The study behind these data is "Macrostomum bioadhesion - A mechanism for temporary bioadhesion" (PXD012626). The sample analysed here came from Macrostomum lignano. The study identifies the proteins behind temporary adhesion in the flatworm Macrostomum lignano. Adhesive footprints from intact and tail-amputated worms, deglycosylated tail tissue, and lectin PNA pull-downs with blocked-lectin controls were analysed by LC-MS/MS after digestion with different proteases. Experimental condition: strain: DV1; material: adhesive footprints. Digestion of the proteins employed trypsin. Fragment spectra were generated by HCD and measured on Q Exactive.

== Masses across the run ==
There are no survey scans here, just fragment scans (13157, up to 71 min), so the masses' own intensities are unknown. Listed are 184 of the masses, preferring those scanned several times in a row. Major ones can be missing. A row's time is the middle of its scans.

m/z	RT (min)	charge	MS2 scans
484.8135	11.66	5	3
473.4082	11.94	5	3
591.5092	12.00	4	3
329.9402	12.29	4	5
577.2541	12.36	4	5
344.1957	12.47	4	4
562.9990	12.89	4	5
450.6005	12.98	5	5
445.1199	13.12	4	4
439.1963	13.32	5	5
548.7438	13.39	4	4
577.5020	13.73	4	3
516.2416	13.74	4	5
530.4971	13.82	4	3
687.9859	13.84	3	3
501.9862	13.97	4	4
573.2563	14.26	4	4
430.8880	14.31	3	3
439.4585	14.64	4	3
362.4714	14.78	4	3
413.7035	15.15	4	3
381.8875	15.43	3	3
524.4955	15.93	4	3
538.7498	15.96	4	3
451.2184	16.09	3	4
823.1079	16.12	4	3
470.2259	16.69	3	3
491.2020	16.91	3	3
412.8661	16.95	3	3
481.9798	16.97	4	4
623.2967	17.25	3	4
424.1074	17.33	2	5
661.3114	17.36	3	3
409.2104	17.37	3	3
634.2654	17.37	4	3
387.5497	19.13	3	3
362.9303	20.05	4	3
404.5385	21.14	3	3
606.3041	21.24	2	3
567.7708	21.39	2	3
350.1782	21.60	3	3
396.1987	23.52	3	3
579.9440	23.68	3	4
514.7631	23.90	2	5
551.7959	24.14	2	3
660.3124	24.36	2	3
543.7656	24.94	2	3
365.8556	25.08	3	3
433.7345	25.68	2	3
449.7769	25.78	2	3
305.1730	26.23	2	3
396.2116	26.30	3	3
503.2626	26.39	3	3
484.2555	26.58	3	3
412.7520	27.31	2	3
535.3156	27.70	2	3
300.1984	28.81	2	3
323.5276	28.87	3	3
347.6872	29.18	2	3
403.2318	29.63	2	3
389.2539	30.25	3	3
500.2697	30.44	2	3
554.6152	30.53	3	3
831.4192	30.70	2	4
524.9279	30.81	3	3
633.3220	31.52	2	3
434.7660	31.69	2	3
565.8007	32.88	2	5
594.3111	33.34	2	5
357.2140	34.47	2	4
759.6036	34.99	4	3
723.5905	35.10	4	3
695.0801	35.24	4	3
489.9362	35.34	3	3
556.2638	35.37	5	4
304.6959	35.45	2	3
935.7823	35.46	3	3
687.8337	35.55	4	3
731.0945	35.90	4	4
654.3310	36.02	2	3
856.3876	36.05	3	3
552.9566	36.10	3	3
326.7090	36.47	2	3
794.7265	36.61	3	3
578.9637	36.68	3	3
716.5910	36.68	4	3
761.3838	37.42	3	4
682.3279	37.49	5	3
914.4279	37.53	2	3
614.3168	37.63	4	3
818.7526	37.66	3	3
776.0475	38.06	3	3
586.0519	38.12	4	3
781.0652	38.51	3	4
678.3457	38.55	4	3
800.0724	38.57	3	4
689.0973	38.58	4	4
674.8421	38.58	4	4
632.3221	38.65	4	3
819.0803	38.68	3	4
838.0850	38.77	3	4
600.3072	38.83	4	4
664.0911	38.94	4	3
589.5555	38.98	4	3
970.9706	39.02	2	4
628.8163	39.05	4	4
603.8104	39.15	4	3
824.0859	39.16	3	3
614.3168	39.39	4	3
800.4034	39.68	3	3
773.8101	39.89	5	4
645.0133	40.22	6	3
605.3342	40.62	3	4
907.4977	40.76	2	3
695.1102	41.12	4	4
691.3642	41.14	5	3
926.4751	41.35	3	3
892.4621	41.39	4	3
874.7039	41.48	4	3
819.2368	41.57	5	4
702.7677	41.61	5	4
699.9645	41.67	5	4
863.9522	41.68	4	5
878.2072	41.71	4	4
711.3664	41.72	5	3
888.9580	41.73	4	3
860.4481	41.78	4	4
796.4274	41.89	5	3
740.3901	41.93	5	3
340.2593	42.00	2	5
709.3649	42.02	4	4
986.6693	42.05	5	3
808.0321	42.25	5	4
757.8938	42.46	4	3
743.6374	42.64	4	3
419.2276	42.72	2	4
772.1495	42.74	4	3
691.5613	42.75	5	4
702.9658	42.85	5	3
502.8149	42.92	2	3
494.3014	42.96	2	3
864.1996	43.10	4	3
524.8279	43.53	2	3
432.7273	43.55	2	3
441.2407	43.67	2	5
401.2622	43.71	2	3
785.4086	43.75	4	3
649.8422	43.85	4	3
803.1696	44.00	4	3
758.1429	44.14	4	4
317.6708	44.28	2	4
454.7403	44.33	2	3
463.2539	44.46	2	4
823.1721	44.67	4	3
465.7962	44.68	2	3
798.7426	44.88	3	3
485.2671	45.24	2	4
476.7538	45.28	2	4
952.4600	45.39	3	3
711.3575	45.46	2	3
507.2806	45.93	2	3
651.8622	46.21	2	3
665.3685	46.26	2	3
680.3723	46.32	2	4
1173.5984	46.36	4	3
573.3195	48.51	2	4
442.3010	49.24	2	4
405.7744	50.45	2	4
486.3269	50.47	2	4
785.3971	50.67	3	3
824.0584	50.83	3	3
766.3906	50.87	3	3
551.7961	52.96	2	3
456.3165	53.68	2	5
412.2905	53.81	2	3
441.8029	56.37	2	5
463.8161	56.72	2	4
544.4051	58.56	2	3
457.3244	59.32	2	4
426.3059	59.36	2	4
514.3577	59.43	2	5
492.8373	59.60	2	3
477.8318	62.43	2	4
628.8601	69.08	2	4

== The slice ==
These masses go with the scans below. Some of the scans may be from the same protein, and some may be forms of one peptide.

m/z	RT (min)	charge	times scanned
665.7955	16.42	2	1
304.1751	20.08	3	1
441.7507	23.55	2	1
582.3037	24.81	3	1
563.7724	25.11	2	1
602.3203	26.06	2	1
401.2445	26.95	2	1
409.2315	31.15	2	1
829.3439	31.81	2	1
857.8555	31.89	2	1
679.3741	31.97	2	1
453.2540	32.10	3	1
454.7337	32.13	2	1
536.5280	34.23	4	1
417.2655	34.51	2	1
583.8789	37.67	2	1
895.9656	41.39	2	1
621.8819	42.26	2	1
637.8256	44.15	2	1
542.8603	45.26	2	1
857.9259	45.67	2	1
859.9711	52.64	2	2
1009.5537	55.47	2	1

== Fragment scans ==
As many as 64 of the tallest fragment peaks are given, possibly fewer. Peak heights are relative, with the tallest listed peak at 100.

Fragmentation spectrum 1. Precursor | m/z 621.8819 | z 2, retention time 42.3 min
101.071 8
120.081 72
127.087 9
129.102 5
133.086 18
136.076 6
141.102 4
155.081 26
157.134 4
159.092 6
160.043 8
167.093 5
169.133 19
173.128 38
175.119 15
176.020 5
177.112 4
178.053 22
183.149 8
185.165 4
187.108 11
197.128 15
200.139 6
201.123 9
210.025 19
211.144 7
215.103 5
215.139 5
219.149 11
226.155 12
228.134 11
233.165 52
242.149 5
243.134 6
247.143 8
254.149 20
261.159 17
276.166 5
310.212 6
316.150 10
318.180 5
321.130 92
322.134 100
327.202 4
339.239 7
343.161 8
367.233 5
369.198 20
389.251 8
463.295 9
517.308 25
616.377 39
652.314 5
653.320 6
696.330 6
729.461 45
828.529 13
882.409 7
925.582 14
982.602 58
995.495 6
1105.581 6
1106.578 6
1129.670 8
Proposed sequence: LFGPVLVQITR
Conf.: 99%
Alternative assignments: n/a
Protein: CUB domain-containing protein (BOX15_Mlig033186g1, A0A267GF93)
Fragment matches: 175.119 -> y1 | 276.166 -> y2 | 389.251 -> y3 | 517.308 -> y4 | 616.377 -> y5 | 729.461 -> y6 | 828.529 -> y7 | 925.582 -> y8 | 463.295 -> y8²⁺ | 982.602 -> y9 | 1129.670 -> y10 | 261.159 -> b2 | 318.180 -> b3 | 233.165 -> a2 | 254.149 -> internal GPV | 310.212 -> internal PVL | 367.233 -> internal GPVL | 101.071 -> Q immonium | 120.081 -> F immonium

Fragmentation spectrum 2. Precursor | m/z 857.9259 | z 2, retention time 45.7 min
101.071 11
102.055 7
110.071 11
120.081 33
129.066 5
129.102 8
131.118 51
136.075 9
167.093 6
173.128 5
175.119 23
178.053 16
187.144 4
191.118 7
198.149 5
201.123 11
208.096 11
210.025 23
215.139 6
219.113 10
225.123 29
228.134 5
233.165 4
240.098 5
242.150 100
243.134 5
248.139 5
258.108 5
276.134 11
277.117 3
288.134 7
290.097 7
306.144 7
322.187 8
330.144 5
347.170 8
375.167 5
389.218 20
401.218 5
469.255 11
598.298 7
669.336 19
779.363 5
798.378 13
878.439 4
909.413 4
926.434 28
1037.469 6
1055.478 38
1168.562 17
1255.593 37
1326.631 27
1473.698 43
Proposed sequence: LQFASLEQEAEFFR
Conf.: 99%
Alternative assignments: n/a
Protein: Nucleosome assembly protein 1-like 4 (BOX15_Mlig001367g3, A0A267G0X8)
Fragment matches: 175.119 -> y1 | 322.187 -> y2 | 469.255 -> y3 | 598.298 -> y4 | 669.336 -> y5 | 798.378 -> y6 | 926.434 -> y7 | 1055.478 -> y8 | 1168.562 -> y9 | 1255.593 -> y10 | 1326.631 -> y11 | 1473.698 -> y12 | 242.150 -> b2 | 389.218 -> b3 | 909.413 -> y7-NH3 | 1037.469 -> y8-H2O | 225.123 -> b2-NH3 | 173.128 -> internal SL-CO | 191.118 -> internal FA-CO | 201.123 -> internal SL | 215.139 -> internal LE-CO | 219.113 -> internal FA | 240.098 -> internal EQ-H2O | 243.134 -> internal LE | 248.139 -> internal QF-CO | 258.108 -> internal EQ | 276.134 -> internal QF | 277.117 -> internal EF | 288.134 -> internal FAS-H2O | 306.144 -> internal FAS | 347.170 -> internal QFA | 101.071 -> Q immonium | 102.055 -> E immonium | 120.081 -> F immonium

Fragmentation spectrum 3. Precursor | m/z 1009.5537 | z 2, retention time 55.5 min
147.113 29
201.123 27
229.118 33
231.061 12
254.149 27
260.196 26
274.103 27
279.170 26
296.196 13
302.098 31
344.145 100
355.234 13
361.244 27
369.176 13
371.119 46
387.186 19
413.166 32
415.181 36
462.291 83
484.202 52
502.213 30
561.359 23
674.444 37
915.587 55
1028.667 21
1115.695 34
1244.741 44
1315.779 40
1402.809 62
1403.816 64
Proposed sequence: LDDASLSAESLLQLVTTLK with an M+1 precursor
Conf.: 99%
Alternative assignments: n/a
Protein: Uncharacterized protein (BOX15_Mlig015366g1, A0A267GBY4)
Fragment matches: 147.113 -> y1 | 260.196 -> y2 | 361.244 -> y3 | 462.291 -> y4 | 561.359 -> y5 | 674.444 -> y6 | 915.587 -> y8 | 1028.667 -> y9 | 1115.695 -> y10 | 1244.741 -> y11 | 1315.779 -> y12 | 1402.809 -> y13 | 229.118 -> b2 | 344.145 -> b3 | 415.181 -> b4 | 502.213 -> b5 | 484.202 -> b5-H2O | 201.123 -> a2 | 387.186 -> a4 | 231.061 -> internal DD | 274.103 -> internal DAS | 302.098 -> internal DDA | 355.234 -> internal LLQ | 1403.816 -> y13+i

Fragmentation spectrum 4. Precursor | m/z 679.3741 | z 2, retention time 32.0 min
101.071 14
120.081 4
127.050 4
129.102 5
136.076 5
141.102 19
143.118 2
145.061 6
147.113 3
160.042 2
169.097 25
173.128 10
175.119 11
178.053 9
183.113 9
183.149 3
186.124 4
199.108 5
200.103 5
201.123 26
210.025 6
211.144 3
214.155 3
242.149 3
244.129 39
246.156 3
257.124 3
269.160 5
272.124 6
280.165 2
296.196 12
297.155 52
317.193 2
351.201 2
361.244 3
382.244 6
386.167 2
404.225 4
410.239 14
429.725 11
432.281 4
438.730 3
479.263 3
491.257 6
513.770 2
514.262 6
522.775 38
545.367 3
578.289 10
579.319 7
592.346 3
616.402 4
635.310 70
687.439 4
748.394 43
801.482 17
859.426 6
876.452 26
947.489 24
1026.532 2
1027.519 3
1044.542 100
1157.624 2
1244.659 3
Proposed sequence: ISIPAQLGSSSAAR
Conf.: 99%
Alternative assignments: n/a
Protein: VWFD domain-containing protein (BOX15_Mlig008746g5, A0A267G4B8)
Fragment matches: 175.119 -> y1 | 246.156 -> y2 | 317.193 -> y3 | 404.225 -> y4 | 491.257 -> y5 | 578.289 -> y6 | 635.310 -> y7 | 748.394 -> y8 | 876.452 -> y9 | 438.730 -> y9²⁺ | 947.489 -> y10 | 1044.542 -> y11 | 522.775 -> y11²⁺ | 1157.624 -> y12 | 579.319 -> y12²⁺ | 1244.659 -> y13 | 201.123 -> b2 | 859.426 -> y9-NH3 | 429.725 -> y9-H2O²⁺ | 1026.532 -> y11-H2O | 1027.519 -> y11-NH3 | 513.770 -> y11-H2O²⁺ | 514.262 -> y11-NH3²⁺ | 183.113 -> b2-H2O | 296.196 -> b3-H2O | 592.346 -> b6-H2O | 173.128 -> a2 | 127.050 -> internal GS-H2O | 141.102 -> internal PA-CO | 145.061 -> internal GS | 169.097 -> internal PA | 183.149 -> internal IP-CO | 200.103 -> internal AQ | 211.144 -> internal IP | 214.155 -> internal QL-CO | 242.149 -> internal QL | 297.155 -> internal PAQ | 410.239 -> internal IPAQ | 101.071 -> Q immonium

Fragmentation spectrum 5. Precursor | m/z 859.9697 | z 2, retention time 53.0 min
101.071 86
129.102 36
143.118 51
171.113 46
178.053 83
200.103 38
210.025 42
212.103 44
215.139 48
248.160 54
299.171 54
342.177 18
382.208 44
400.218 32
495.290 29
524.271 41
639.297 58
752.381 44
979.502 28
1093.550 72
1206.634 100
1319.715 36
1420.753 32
Proposed sequence: VAQTLLNNILDEFTK
Conf.: 99%
Alternative assignments: n/a
Protein: Longin-like domain-containing protein (A0A1I8HBW1)
Fragment matches: 248.160 -> y2 | 524.271 -> y4 | 639.297 -> y5 | 752.381 -> y6 | 979.502 -> y8 | 1093.550 -> y9 | 1206.634 -> y10 | 1319.715 -> y11 | 1420.753 -> y12 | 171.113 -> b2 | 299.171 -> b3 | 400.218 -> b4 | 129.102 -> y1-H2O | 382.208 -> b4-H2O | 495.290 -> b5-H2O | 143.118 -> a2 | 200.103 -> internal AQ | 215.139 -> internal TL | 342.177 -> internal LNN | 101.071 -> Q immonium

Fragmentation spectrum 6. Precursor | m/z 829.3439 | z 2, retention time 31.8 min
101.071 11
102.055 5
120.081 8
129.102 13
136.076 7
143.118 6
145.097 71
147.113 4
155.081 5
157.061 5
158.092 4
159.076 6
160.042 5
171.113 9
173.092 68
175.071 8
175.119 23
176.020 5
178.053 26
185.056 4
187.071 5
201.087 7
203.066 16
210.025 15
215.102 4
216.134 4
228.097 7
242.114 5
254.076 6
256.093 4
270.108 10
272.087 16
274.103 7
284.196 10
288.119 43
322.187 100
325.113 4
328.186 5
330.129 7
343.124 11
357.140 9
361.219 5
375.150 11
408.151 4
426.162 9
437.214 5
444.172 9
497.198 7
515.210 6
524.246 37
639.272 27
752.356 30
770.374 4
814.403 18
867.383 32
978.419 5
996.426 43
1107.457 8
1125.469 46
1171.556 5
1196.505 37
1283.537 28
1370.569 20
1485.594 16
Proposed sequence: TADSSAEEDIDSDFR
Conf.: 99%
Alternative assignments: n/a
Protein: VWFD domain-containing protein (BOX15_Mlig008746g5, A0A267G4B8)
Fragment matches: 175.119 -> y1 | 322.187 -> y2 | 437.214 -> y3 | 524.246 -> y4 | 639.272 -> y5 | 752.356 -> y6 | 867.383 -> y7 | 996.426 -> y8 | 1125.469 -> y9 | 1196.505 -> y10 | 1283.537 -> y11 | 1370.569 -> y12 | 1485.594 -> y13 | 173.092 -> b2 | 288.119 -> b3 | 375.150 -> b4 | 158.092 -> y1-NH3 | 978.419 -> y8-H2O | 1107.457 -> y9-H2O | 155.081 -> b2-H2O | 270.108 -> b3-H2O | 357.140 -> b4-H2O | 444.172 -> b5-H2O | 515.210 -> b6-H2O | 145.097 -> a2 | 157.061 -> internal SS-H2O | 159.076 -> internal SA | 175.071 -> internal SS | 185.056 -> internal DS-H2O | 187.071 -> internal AD | 201.087 -> internal AE | 203.066 -> internal DS | 256.093 -> internal ADS-H2O | 274.103 -> internal ADS | 330.129 -> internal AEE | 102.055 -> E immonium | 120.081 -> F immonium

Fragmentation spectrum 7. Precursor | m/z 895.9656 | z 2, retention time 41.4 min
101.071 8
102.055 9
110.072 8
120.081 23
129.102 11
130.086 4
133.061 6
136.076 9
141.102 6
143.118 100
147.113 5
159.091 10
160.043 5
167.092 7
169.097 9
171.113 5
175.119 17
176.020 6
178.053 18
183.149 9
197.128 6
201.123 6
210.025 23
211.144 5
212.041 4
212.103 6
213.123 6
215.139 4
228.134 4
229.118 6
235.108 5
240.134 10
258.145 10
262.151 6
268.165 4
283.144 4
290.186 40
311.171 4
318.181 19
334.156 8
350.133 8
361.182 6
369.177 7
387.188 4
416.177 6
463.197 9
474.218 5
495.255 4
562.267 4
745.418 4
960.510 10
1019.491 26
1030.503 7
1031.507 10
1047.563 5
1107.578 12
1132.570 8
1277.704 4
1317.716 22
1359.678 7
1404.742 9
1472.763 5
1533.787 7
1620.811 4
Proposed sequence: (cam)-LSESPIFSQTGLLGER
Conf.: 90%
Alternative assignments: n/a
Protein: CUB domain-containing protein (BOX15_Mlig033186g1, A0A267GF93)
Fragment matches: 175.119 -> y1 | 361.182 -> y3 | 745.418 -> y7 | 960.510 -> y9 | 1107.578 -> y10 | 1317.716 -> y12 | 1404.742 -> y13 | 1533.787 -> y14 | 1620.811 -> y15 | 171.113 -> b1 | 258.145 -> b2 | 387.188 -> b3 | 474.218 -> b4 | 240.134 -> b2-H2O | 369.177 -> b3-H2O | 143.118 -> a1 | 101.071 -> Q immonium | 102.055 -> E immonium | 120.081 -> F immonium

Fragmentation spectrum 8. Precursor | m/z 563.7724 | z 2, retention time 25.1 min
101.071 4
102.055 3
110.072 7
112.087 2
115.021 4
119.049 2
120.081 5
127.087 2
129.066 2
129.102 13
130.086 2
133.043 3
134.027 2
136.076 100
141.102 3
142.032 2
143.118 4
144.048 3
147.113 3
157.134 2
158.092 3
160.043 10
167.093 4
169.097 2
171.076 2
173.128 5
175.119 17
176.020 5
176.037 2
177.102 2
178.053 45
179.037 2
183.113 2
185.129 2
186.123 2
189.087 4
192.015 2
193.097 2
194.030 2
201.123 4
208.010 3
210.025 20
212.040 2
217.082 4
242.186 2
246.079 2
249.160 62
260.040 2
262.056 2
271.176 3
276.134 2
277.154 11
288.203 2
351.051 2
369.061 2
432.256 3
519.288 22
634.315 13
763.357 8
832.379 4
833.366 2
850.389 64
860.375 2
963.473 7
Proposed sequence: YLSEDSGSLR
Conf.: 99%
Alternative assignments: n/a
Protein: CUB domain-containing protein (BOX15_Mlig033186g1, A0A267GF93)
Fragment matches: 175.119 -> y1 | 288.203 -> y2 | 432.256 -> y4 | 519.288 -> y5 | 634.315 -> y6 | 763.357 -> y7 | 850.389 -> y8 | 963.473 -> y9 | 277.154 -> b2 | 158.092 -> y1-NH3 | 271.176 -> y2-NH3 | 832.379 -> y8-H2O | 833.366 -> y8-NH3 | 249.160 -> a2 | 173.128 -> internal LS-CO | 183.113 -> internal LS-H2O | 189.087 -> internal SE-CO | 201.123 -> internal LS | 217.082 -> internal SE | 102.055 -> E immonium | 112.087 -> R-NH3 immonium | 136.076 -> Y immonium

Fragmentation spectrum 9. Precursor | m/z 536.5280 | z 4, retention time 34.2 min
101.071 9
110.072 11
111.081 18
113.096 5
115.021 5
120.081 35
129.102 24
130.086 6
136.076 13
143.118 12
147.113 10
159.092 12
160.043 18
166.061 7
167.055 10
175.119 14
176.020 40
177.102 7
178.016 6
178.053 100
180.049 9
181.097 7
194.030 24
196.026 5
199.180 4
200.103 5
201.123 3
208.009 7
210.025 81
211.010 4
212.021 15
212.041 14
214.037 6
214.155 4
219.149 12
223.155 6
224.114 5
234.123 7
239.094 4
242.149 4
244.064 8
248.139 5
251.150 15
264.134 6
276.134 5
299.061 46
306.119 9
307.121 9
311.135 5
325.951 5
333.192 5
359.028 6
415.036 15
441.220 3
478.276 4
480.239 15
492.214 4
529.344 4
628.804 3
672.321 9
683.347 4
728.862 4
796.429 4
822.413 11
Proposed sequence: FVQAQLLSGC(cam)DKLELHER
Conf.: 90%
Alternative assignments: n/a
Protein: CUB domain-containing protein (BOX15_Mlig033186g1, A0A267GF93)
Fragment matches: 175.119 -> y1 | 441.220 -> y3 | 683.347 -> y5 | 796.429 -> y6 | 628.804 -> y10²⁺ | 672.321 -> y11²⁺ | 728.862 -> y12²⁺ | 219.149 -> a2 | 101.071 -> Q immonium | 110.072 -> H immonium | 120.081 -> F immonium

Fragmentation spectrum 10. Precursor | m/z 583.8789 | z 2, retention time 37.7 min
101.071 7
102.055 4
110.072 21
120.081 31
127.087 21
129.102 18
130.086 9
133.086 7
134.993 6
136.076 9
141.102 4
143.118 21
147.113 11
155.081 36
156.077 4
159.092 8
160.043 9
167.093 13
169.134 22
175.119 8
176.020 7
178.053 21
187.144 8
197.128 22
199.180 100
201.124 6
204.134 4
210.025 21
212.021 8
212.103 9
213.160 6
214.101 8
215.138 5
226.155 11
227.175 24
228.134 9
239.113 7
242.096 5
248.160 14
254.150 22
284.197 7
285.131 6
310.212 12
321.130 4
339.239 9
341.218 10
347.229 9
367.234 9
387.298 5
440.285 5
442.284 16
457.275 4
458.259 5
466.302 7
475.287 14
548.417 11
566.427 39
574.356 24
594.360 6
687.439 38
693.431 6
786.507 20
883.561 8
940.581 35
Proposed sequence: LLGPVLVQVTK
Conf.: 99%
Alternative assignments: n/a
Protein: a variant or close relative of CUB domain-containing protein (BOX15_Mlig033186g1, A0A267GF93)
Fragment matches: 147.113 -> y1 | 248.160 -> y2 | 347.229 -> y3 | 475.287 -> y4 | 574.356 -> y5 | 687.439 -> y6 | 786.507 -> y7 | 883.561 -> y8 | 442.284 -> y8²⁺ | 940.581 -> y9 | 227.175 -> b2 | 284.197 -> b3 | 129.102 -> y1-H2O | 130.086 -> y1-NH3 | 457.275 -> y4-H2O | 458.259 -> y4-NH3 | 199.180 -> a2 | 254.150 -> internal GPV | 310.212 -> internal PVL | 341.218 -> internal LVQ | 367.234 -> internal LGPV | 440.285 -> internal VLVQ | 101.071 -> Q immonium

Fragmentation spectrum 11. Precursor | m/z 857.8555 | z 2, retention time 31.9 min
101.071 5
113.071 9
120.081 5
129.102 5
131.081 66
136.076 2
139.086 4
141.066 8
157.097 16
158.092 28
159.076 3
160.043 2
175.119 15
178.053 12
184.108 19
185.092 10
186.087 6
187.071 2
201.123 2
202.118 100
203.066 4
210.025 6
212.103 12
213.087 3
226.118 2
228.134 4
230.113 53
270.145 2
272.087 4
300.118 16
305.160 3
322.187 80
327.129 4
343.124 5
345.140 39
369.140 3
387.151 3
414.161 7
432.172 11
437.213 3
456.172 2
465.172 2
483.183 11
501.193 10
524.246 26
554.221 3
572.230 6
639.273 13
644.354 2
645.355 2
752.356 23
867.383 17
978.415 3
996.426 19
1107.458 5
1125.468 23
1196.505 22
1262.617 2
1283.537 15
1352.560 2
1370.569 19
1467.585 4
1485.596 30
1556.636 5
Compared with scan 6, this peptide measures about 57.02 Da heavier. The peaks in common include scan 6's y6, y7, y8, y9, y10, y11, y12 and y13. Moved by the same mass: that scan's b2 to 230.113, b3 to 345.140, b4 to 432.172.
Proposed sequence: (cam)-TADSSAEEDIDSDFR
Conf.: 75%
Alternative assignments: n/a
Protein: VWFD domain-containing protein (BOX15_Mlig008746g5, A0A267G4B8), if the peptide is right
Fragment matches: 175.119 -> y1 | 322.187 -> y2 | 437.213 -> y3 | 524.246 -> y4 | 639.273 -> y5 | 752.356 -> y6 | 867.383 -> y7 | 996.426 -> y8 | 1125.468 -> y9 | 1196.505 -> y10 | 1283.537 -> y11 | 1370.569 -> y12 | 1485.596 -> y13 | 1556.636 -> y14 | 159.076 -> b1 | 230.113 -> b2 | 345.140 -> b3 | 432.172 -> b4 | 158.092 -> y1-NH3 | 305.160 -> y2-NH3 | 978.415 -> y8-H2O | 1107.458 -> y9-H2O | 1352.560 -> y12-H2O | 1467.585 -> y13-H2O | 212.103 -> b2-H2O | 327.129 -> b3-H2O | 414.161 -> b4-H2O | 501.193 -> b5-H2O | 572.230 -> b6-H2O | 131.081 -> a1 | 202.118 -> a2 | 187.071 -> internal AD | 203.066 -> internal DS | 120.081 -> F immonium

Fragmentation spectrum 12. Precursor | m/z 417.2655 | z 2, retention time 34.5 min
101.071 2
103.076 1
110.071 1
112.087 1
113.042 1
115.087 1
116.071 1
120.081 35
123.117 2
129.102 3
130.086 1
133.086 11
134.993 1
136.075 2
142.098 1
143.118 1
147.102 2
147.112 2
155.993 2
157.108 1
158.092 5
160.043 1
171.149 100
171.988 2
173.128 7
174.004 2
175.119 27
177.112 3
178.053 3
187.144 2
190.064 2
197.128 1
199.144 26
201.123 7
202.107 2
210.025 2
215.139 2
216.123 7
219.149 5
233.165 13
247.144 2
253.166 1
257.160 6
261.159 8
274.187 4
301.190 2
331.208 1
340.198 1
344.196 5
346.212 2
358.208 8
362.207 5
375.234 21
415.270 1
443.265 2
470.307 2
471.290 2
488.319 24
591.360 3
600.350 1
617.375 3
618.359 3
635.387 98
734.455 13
Proposed sequence: VVFLTVR
Conf.: 95%
Alternative assignments: n/a
Protein: CUB domain-containing protein (BOX15_Mlig033186g1, A0A267GF93)
Fragment matches: 175.119 -> y1 | 274.187 -> y2 | 375.234 -> y3 | 488.319 -> y4 | 635.387 -> y5 | 734.455 -> y6 | 199.144 -> b2 | 346.212 -> b3 | 157.108 -> y1-H2O | 158.092 -> y1-NH3 | 257.160 -> y2-NH3 | 358.208 -> y3-NH3 | 470.307 -> y4-H2O | 471.290 -> y4-NH3 | 617.375 -> y5-H2O | 618.359 -> y5-NH3 | 171.149 -> a2 | 173.128 -> internal TV-CO | 187.144 -> internal LT-CO | 197.128 -> internal LT-H2O | 201.123 -> internal TV | 215.139 -> internal LT | 219.149 -> internal VF-CO | 233.165 -> internal FL-CO | 247.144 -> internal VF | 261.159 -> internal FL | 344.196 -> internal FLT-H2O | 362.207 -> internal FLT | 112.087 -> R-NH3 immonium | 120.081 -> F immonium

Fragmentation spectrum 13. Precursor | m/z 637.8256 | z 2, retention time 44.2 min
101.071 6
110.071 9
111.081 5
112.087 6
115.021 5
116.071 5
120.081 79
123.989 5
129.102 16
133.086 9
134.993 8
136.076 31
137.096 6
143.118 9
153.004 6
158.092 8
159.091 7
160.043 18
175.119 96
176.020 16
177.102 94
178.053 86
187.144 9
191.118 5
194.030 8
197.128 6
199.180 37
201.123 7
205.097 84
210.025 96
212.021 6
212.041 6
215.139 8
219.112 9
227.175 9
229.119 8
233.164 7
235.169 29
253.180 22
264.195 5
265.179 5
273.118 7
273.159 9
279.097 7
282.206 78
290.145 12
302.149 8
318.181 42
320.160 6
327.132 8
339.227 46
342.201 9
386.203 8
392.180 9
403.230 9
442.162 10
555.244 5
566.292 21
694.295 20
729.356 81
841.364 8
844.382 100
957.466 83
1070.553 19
Proposed sequence: GFIIDYYLDR
Conf.: 99%
Alternative assignments: n/a
Protein: CUB domain-containing protein (BOX15_Mlig033186g1, A0A267GF93)
Fragment matches: 175.119 -> y1 | 290.145 -> y2 | 403.230 -> y3 | 566.292 -> y4 | 729.356 -> y5 | 844.382 -> y6 | 957.466 -> y7 | 1070.553 -> y8 | 205.097 -> b2 | 318.181 -> b3 | 158.092 -> y1-NH3 | 273.118 -> y2-NH3 | 386.203 -> y3-NH3 | 177.102 -> a2 | 199.180 -> internal II-CO | 201.123 -> internal ID-CO | 227.175 -> internal II | 229.119 -> internal ID | 279.097 -> internal DY | 327.132 -> internal YY | 342.201 -> internal IID | 392.180 -> internal IDY | 442.162 -> internal DYY | 555.244 -> internal IDYY | 112.087 -> R-NH3 immonium | 120.081 -> F immonium | 136.076 -> Y immonium

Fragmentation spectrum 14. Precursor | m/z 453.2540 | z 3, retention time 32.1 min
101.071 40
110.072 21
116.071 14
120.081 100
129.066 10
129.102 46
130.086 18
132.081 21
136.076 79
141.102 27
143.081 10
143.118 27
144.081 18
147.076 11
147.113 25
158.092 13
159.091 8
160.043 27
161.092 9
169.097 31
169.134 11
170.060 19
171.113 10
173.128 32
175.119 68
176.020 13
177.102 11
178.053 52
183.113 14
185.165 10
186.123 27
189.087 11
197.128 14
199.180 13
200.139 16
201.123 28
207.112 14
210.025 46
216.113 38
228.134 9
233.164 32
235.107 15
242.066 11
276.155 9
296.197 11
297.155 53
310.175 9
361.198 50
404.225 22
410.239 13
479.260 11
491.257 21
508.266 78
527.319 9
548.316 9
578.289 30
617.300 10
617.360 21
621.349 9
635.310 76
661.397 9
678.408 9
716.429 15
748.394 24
The same neutral mass as scan 4, in a different charge state and at about the same time. Shared peaks include scan 4's b2, y1, y4, y5, y6, y7 and y8.
Proposed sequence: ISIPAQLGSSSAAR
Conf.: 99%
Alternative assignments: n/a
Protein: VWFD domain-containing protein (BOX15_Mlig008746g5, A0A267G4B8)
Fragment matches: 175.119 -> y1 | 404.225 -> y4 | 491.257 -> y5 | 578.289 -> y6 | 635.310 -> y7 | 748.394 -> y8 | 201.123 -> b2 | 158.092 -> y1-NH3 | 617.300 -> y7-H2O | 183.113 -> b2-H2O | 296.197 -> b3-H2O | 173.128 -> a2 | 297.155 -> internal PAQ | 410.239 -> internal IPAQ | 101.071 -> Q immonium

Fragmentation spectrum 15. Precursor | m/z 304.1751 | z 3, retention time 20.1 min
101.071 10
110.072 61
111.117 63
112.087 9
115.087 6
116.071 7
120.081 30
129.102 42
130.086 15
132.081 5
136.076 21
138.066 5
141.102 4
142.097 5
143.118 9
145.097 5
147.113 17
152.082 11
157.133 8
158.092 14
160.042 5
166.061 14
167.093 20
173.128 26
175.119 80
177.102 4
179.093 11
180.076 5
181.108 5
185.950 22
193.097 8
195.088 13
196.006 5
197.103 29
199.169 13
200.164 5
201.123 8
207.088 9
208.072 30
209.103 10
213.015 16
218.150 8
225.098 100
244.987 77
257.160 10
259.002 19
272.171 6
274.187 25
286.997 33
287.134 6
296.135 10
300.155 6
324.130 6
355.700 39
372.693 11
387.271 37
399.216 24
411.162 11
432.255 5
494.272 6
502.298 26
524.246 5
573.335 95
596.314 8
Proposed sequence: LSHADIVR
Conf.: 99%
Alternative assignments: n/a
Protein: CUB domain-containing protein (BOX15_Mlig033186g1, A0A267GF93)
Fragment matches: 175.119 -> y1 | 274.187 -> y2 | 387.271 -> y3 | 502.298 -> y4 | 573.335 -> y5 | 355.700 -> y6²⁺ | 399.216 -> y7²⁺ | 201.123 -> b2 | 524.246 -> b5 | 158.092 -> y1-NH3 | 257.160 -> y2-NH3 | 173.128 -> a2 | 296.135 -> internal SHA | 300.155 -> internal ADI | 324.130 -> internal HAD | 411.162 -> internal SHAD | 110.072 -> H immonium | 112.087 -> R-NH3 immonium

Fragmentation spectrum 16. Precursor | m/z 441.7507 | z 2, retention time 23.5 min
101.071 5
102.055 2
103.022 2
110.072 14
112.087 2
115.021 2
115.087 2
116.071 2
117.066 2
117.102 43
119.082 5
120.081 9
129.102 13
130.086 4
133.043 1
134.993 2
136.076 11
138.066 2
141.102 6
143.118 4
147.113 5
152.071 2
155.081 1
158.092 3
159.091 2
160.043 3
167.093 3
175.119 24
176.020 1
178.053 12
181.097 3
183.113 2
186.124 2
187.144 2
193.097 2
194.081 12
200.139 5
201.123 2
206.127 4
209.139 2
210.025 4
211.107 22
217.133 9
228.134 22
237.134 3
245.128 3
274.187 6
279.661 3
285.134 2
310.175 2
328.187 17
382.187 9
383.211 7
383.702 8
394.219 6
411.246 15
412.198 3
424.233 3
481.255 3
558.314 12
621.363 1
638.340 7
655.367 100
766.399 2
Proposed sequence: VQPFHVR
Conf.: 95%
Alternative assignments: n/a
Protein: VWFD domain-containing protein (BOX15_Mlig008746g5, A0A267G4B8)
Fragment matches: 175.119 -> y1 | 274.187 -> y2 | 411.246 -> y3 | 558.314 -> y4 | 279.661 -> y4²⁺ | 655.367 -> y5 | 328.187 -> y5²⁺ | 228.134 -> b2 | 158.092 -> y1-NH3 | 394.219 -> y3-NH3 | 638.340 -> y5-NH3 | 766.399 -> y6-NH3 | 383.702 -> y6-NH3²⁺ | 211.107 -> b2-NH3 | 200.139 -> a2 | 209.139 -> internal HV-CO | 217.133 -> internal PF-CO | 237.134 -> internal HV | 245.128 -> internal PF | 285.134 -> internal FH | 382.187 -> internal PFH | 481.255 -> internal PFHV | 101.071 -> Q immonium | 110.072 -> H immonium | 112.087 -> R-NH3 immonium | 120.081 -> F immonium

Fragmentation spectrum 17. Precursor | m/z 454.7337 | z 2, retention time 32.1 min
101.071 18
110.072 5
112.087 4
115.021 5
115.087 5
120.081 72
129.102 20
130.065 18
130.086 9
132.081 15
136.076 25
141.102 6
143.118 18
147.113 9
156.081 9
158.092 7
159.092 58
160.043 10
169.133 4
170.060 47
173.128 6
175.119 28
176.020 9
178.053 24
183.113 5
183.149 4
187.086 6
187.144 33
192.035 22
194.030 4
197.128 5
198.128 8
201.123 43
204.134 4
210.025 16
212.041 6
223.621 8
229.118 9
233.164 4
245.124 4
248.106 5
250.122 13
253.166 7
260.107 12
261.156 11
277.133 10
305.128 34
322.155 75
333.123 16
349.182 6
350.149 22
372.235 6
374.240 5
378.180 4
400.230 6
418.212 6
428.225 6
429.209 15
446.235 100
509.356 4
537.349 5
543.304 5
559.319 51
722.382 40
Proposed sequence: WYIPSSR
Conf.: 99%
Alternative assignments: n/a
Protein: CUB domain-containing protein (BOX15_Mlig033186g1, A0A267GF93)
Fragment matches: 175.119 -> y1 | 349.182 -> y3 | 446.235 -> y4 | 223.621 -> y4²⁺ | 559.319 -> y5 | 722.382 -> y6 | 350.149 -> b2 | 158.092 -> y1-NH3 | 245.124 -> y2-NH3 | 428.225 -> y4-H2O | 429.209 -> y4-NH3 | 322.155 -> a2 | 112.087 -> R-NH3 immonium | 136.076 -> Y immonium | 159.092 -> W immonium

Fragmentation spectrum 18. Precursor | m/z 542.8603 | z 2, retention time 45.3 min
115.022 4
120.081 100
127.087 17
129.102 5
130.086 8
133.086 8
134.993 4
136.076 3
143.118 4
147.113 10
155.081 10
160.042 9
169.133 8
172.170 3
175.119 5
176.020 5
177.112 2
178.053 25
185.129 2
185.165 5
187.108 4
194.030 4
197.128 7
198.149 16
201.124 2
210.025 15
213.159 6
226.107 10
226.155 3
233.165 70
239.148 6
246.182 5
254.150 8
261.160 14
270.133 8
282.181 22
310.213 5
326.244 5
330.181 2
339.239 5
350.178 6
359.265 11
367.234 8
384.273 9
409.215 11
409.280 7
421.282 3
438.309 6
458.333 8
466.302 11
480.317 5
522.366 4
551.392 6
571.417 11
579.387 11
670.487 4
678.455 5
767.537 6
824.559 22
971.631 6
Proposed sequence: LFGPVLVLVK
Conf.: 99%
Alternative assignments: n/a
Protein: a variant or close relative of CUB domain-containing protein (BOX15_Mlig033186g1, A0A267GF93)
Fragment matches: 147.113 -> y1 | 246.182 -> y2 | 359.265 -> y3 | 458.333 -> y4 | 571.417 -> y5 | 670.487 -> y6 | 767.537 -> y7 | 384.273 -> y7²⁺ | 824.559 -> y8 | 971.631 -> y9 | 261.160 -> b2 | 129.102 -> y1-H2O | 130.086 -> y1-NH3 | 233.165 -> a2 | 127.087 -> internal GP-CO | 155.081 -> internal GP | 169.133 -> internal PV-CO | 185.165 -> internal VL-CO | 197.128 -> internal PV | 213.159 -> internal VL | 254.150 -> internal GPV | 310.213 -> internal PVL | 326.244 -> internal LVL | 367.234 -> internal GPVL | 409.280 -> internal PVLV | 522.366 -> internal PVLVL | 120.081 -> F immonium

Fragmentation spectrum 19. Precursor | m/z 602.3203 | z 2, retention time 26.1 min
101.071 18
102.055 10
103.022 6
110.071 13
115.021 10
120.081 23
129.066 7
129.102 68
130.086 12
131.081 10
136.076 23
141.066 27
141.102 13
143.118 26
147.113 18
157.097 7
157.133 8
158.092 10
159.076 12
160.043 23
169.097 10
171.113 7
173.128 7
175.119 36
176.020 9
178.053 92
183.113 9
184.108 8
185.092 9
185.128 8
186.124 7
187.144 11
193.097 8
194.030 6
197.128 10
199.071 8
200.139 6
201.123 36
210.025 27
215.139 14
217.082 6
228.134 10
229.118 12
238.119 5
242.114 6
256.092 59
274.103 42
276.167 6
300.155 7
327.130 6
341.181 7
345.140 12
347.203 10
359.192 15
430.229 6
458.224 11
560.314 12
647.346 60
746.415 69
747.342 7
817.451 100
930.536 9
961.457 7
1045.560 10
Proposed sequence: GTDIAVSNVATR
Conf.: 99%
Alternative assignments: n/a
Protein: CUB domain-containing protein (BOX15_Mlig033186g1, A0A267GF93)
Fragment matches: 175.119 -> y1 | 276.167 -> y2 | 347.203 -> y3 | 560.314 -> y5 | 647.346 -> y6 | 746.415 -> y7 | 817.451 -> y8 | 930.536 -> y9 | 1045.560 -> y10 | 159.076 -> b2 | 274.103 -> b3 | 458.224 -> b5 | 158.092 -> y1-NH3 | 141.066 -> b2-H2O | 256.092 -> b3-H2O | 131.081 -> a2 | 430.229 -> a5 | 143.118 -> internal AV-CO | 157.133 -> internal IA-CO | 171.113 -> internal AV | 185.128 -> internal IA | 199.071 -> internal TD-H2O | 201.123 -> internal DI-CO | 217.082 -> internal TD | 229.118 -> internal DI | 300.155 -> internal DIA

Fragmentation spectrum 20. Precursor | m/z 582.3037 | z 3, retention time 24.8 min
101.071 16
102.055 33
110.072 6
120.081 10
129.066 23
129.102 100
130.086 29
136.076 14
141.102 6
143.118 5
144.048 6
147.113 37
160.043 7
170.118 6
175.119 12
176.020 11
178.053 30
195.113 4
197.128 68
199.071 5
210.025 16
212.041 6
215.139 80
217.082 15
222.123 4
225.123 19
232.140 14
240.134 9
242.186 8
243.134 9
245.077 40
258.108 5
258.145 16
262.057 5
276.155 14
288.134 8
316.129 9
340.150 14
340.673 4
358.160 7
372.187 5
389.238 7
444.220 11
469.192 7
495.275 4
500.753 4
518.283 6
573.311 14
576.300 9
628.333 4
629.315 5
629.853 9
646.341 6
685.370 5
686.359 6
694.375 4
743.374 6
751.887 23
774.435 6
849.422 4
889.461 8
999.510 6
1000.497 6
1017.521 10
Proposed sequence: EIDELKQDKQELEK
Conf.: 99%
Alternative assignments: n/a
Protein: Dynein, axonemal, light intermediate chain 1 (A0A1I8HJS7)
Fragment matches: 147.113 -> y1 | 276.155 -> y2 | 389.238 -> y3 | 518.283 -> y4 | 646.341 -> y5 | 774.435 -> y6 | 889.461 -> y7 | 1017.521 -> y8 | 573.311 -> y9²⁺ | 629.853 -> y10²⁺ | 694.375 -> y11²⁺ | 751.887 -> y12²⁺ | 243.134 -> b2 | 358.160 -> b3 | 129.102 -> y1-H2O | 130.086 -> y1-NH3 | 258.145 -> y2-H2O | 628.333 -> y5-H2O | 629.315 -> y5-NH3 | 999.510 -> y8-H2O | 1000.497 -> y8-NH3 | 500.753 -> y8-NH3²⁺ | 685.370 -> y11-H2O²⁺ | 743.374 -> y12-NH3²⁺ | 225.123 -> b2-H2O | 340.150 -> b3-H2O | 469.192 -> b4-H2O | 102.055 -> a1 | 215.139 -> a2 | 576.300 -> p-H2O³⁺ | 217.082 -> internal DE-CO | 242.186 -> internal LK | 245.077 -> internal DE | 258.108 -> internal QE | 372.187 -> internal KQD | 101.071 -> Q immonium

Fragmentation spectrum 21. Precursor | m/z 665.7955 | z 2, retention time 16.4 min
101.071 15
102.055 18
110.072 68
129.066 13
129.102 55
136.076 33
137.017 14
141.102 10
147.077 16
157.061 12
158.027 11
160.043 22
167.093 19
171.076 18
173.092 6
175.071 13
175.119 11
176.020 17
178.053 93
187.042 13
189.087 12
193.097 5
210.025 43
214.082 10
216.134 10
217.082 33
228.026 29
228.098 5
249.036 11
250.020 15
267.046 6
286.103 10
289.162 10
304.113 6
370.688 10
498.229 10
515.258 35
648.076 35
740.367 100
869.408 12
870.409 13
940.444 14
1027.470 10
Proposed sequence: TDSSAEPQPENR
Conf.: 99%
Alternative assignments: n/a
Protein: a variant or close relative of CUB domain-containing protein (BOX15_Mlig033186g1, A0A267GF93)
Fragment matches: 175.119 -> y1 | 289.162 -> y2 | 515.258 -> y4 | 740.367 -> y6 | 370.688 -> y6²⁺ | 869.408 -> y7 | 940.444 -> y8 | 1027.470 -> y9 | 217.082 -> b2 | 304.113 -> b3 | 498.229 -> y4-NH3 | 286.103 -> b3-H2O | 189.087 -> a2 | 101.071 -> Q immonium | 102.055 -> E immonium | 870.409 -> y7+i

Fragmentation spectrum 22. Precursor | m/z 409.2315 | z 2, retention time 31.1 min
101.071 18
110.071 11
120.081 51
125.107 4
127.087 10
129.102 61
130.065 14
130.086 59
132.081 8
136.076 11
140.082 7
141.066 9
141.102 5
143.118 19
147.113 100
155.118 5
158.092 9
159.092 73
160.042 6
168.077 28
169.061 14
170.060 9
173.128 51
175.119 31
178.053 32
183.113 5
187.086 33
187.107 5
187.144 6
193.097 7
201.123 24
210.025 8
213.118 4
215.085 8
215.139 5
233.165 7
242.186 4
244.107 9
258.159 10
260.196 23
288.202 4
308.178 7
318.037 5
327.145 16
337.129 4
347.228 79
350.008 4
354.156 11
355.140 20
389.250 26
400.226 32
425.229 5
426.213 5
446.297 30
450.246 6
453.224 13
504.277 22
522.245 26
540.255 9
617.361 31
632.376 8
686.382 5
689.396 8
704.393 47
Proposed sequence: QGWVSLK
Conf.: 99%
Alternative assignments: n/a
Protein: CUB domain-containing protein (BOX15_Mlig033186g1, A0A267GF93)
Fragment matches: 147.113 -> y1 | 260.196 -> y2 | 347.228 -> y3 | 446.297 -> y4 | 632.376 -> y5 | 689.396 -> y6 | 129.102 -> y1-H2O | 130.086 -> y1-NH3 | 242.186 -> y2-H2O | 215.139 -> y4-NH3²⁺ | 308.178 -> y5-NH3²⁺ | 168.077 -> b2-H2O | 169.061 -> b2-NH3 | 354.156 -> b3-H2O | 355.140 -> b3-NH3 | 453.224 -> b4-H2O | 540.255 -> b5-H2O | 101.071 -> a1 | 158.092 -> a2 | 400.226 -> p-H2O²⁺ | 173.128 -> internal SL-CO | 183.113 -> internal SL-H2O | 187.107 -> internal VS | 201.123 -> internal SL | 244.107 -> internal GW | 159.092 -> W immonium

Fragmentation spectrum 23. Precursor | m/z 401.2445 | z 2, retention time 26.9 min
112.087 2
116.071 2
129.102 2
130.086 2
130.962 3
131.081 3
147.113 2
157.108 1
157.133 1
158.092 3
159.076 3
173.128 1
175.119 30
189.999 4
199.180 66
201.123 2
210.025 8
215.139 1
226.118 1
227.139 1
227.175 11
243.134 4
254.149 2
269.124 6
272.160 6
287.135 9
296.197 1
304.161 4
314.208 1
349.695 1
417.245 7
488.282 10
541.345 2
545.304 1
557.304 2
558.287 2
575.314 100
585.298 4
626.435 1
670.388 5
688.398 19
Proposed sequence: LLSAIER
Conf.: 98%
Alternative assignments: n/a
Protein: VWFD domain-containing protein (BOX15_Mlig008746g5, A0A267G4B8)
Fragment matches: 175.119 -> y1 | 304.161 -> y2 | 417.245 -> y3 | 488.282 -> y4 | 575.314 -> y5 | 688.398 -> y6 | 227.175 -> b2 | 314.208 -> b3 | 157.108 -> y1-H2O | 158.092 -> y1-NH3 | 287.135 -> y2-NH3 | 557.304 -> y5-H2O | 558.287 -> y5-NH3 | 670.388 -> y6-H2O | 296.197 -> b3-H2O | 199.180 -> a2 | 131.081 -> internal SA-CO | 159.076 -> internal SA | 173.128 -> internal LS-CO | 201.123 -> internal LS | 215.139 -> internal IE-CO | 243.134 -> internal IE | 254.149 -> internal LSA-H2O | 272.160 -> internal LSA | 112.087 -> R-NH3 immonium

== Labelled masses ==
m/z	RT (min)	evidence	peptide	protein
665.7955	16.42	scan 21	TDSSAEPQPENR	a variant or close relative of CUB domain-containing protein (A0A267GF93)
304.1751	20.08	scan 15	LSHADIVR	CUB domain-containing protein (A0A267GF93)
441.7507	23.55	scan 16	VQPFHVR	VWFD domain-containing protein (A0A267G4B8)
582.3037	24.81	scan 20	EIDELKQDKQELEK	Dynein, axonemal, light intermediate chain 1 (A0A1I8HJS7)
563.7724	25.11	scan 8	YLSEDSGSLR	CUB domain-containing protein (A0A267GF93)
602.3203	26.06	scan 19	GTDIAVSNVATR	CUB domain-containing protein (A0A267GF93)
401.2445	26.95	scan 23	LLSAIER	VWFD domain-containing protein (A0A267G4B8)
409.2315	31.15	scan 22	QGWVSLK	CUB domain-containing protein (A0A267GF93)
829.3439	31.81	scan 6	TADSSAEEDIDSDFR	VWFD domain-containing protein (A0A267G4B8)
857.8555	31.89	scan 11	(cam)-TADSSAEEDIDSDFR (uncertain)	VWFD domain-containing protein (A0A267G4B8), if the peptide is right
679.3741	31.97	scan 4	ISIPAQLGSSSAAR	VWFD domain-containing protein (A0A267G4B8)
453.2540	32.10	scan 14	ISIPAQLGSSSAAR	VWFD domain-containing protein (A0A267G4B8)
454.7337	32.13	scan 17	WYIPSSR	CUB domain-containing protein (A0A267GF93)
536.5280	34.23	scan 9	FVQAQLLSGC(cam)DKLELHER	CUB domain-containing protein (A0A267GF93)
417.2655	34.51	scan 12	VVFLTVR	CUB domain-containing protein (A0A267GF93)
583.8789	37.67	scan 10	LLGPVLVQVTK	a variant or close relative of CUB domain-containing protein (A0A267GF93)
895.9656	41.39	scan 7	(cam)-LSESPIFSQTGLLGER	CUB domain-containing protein (A0A267GF93)
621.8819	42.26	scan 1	LFGPVLVQITR	CUB domain-containing protein (A0A267GF93)
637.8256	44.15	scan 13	GFIIDYYLDR	CUB domain-containing protein (A0A267GF93)
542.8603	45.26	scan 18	LFGPVLVLVK	a variant or close relative of CUB domain-containing protein (A0A267GF93)
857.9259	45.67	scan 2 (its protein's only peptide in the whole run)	LQFASLEQEAEFFR	Nucleosome assembly protein 1-like 4 (A0A267G0X8) (rests on one peptide)
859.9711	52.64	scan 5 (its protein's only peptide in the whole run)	VAQTLLNNILDEFTK	Longin-like domain-containing protein (A0A1I8HBW1) (rests on one peptide)
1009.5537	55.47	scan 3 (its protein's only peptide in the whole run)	LDDASLSAESLLQLVTTLK with an M+1 precursor	Uncharacterized protein (A0A267GBY4) (rests on one peptide)

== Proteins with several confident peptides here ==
- Scans 1, 7, 8, 9, 10, 12, 13, 15, 17, 18, 19, 21 and 22: 13 peptides of CUB domain-containing protein (BOX15_Mlig033186g1, A0A267GF93) or of its close relatives.
- Scans 4, 6, 14, 16 and 23: 4 peptides of VWFD domain-containing protein (BOX15_Mlig008746g5, A0A267G4B8). These scans cover residues 1919-1925, 1999-2012, 2025-2039 and 2133-2139 of its 2152 residues. Scan 11 may belong here too.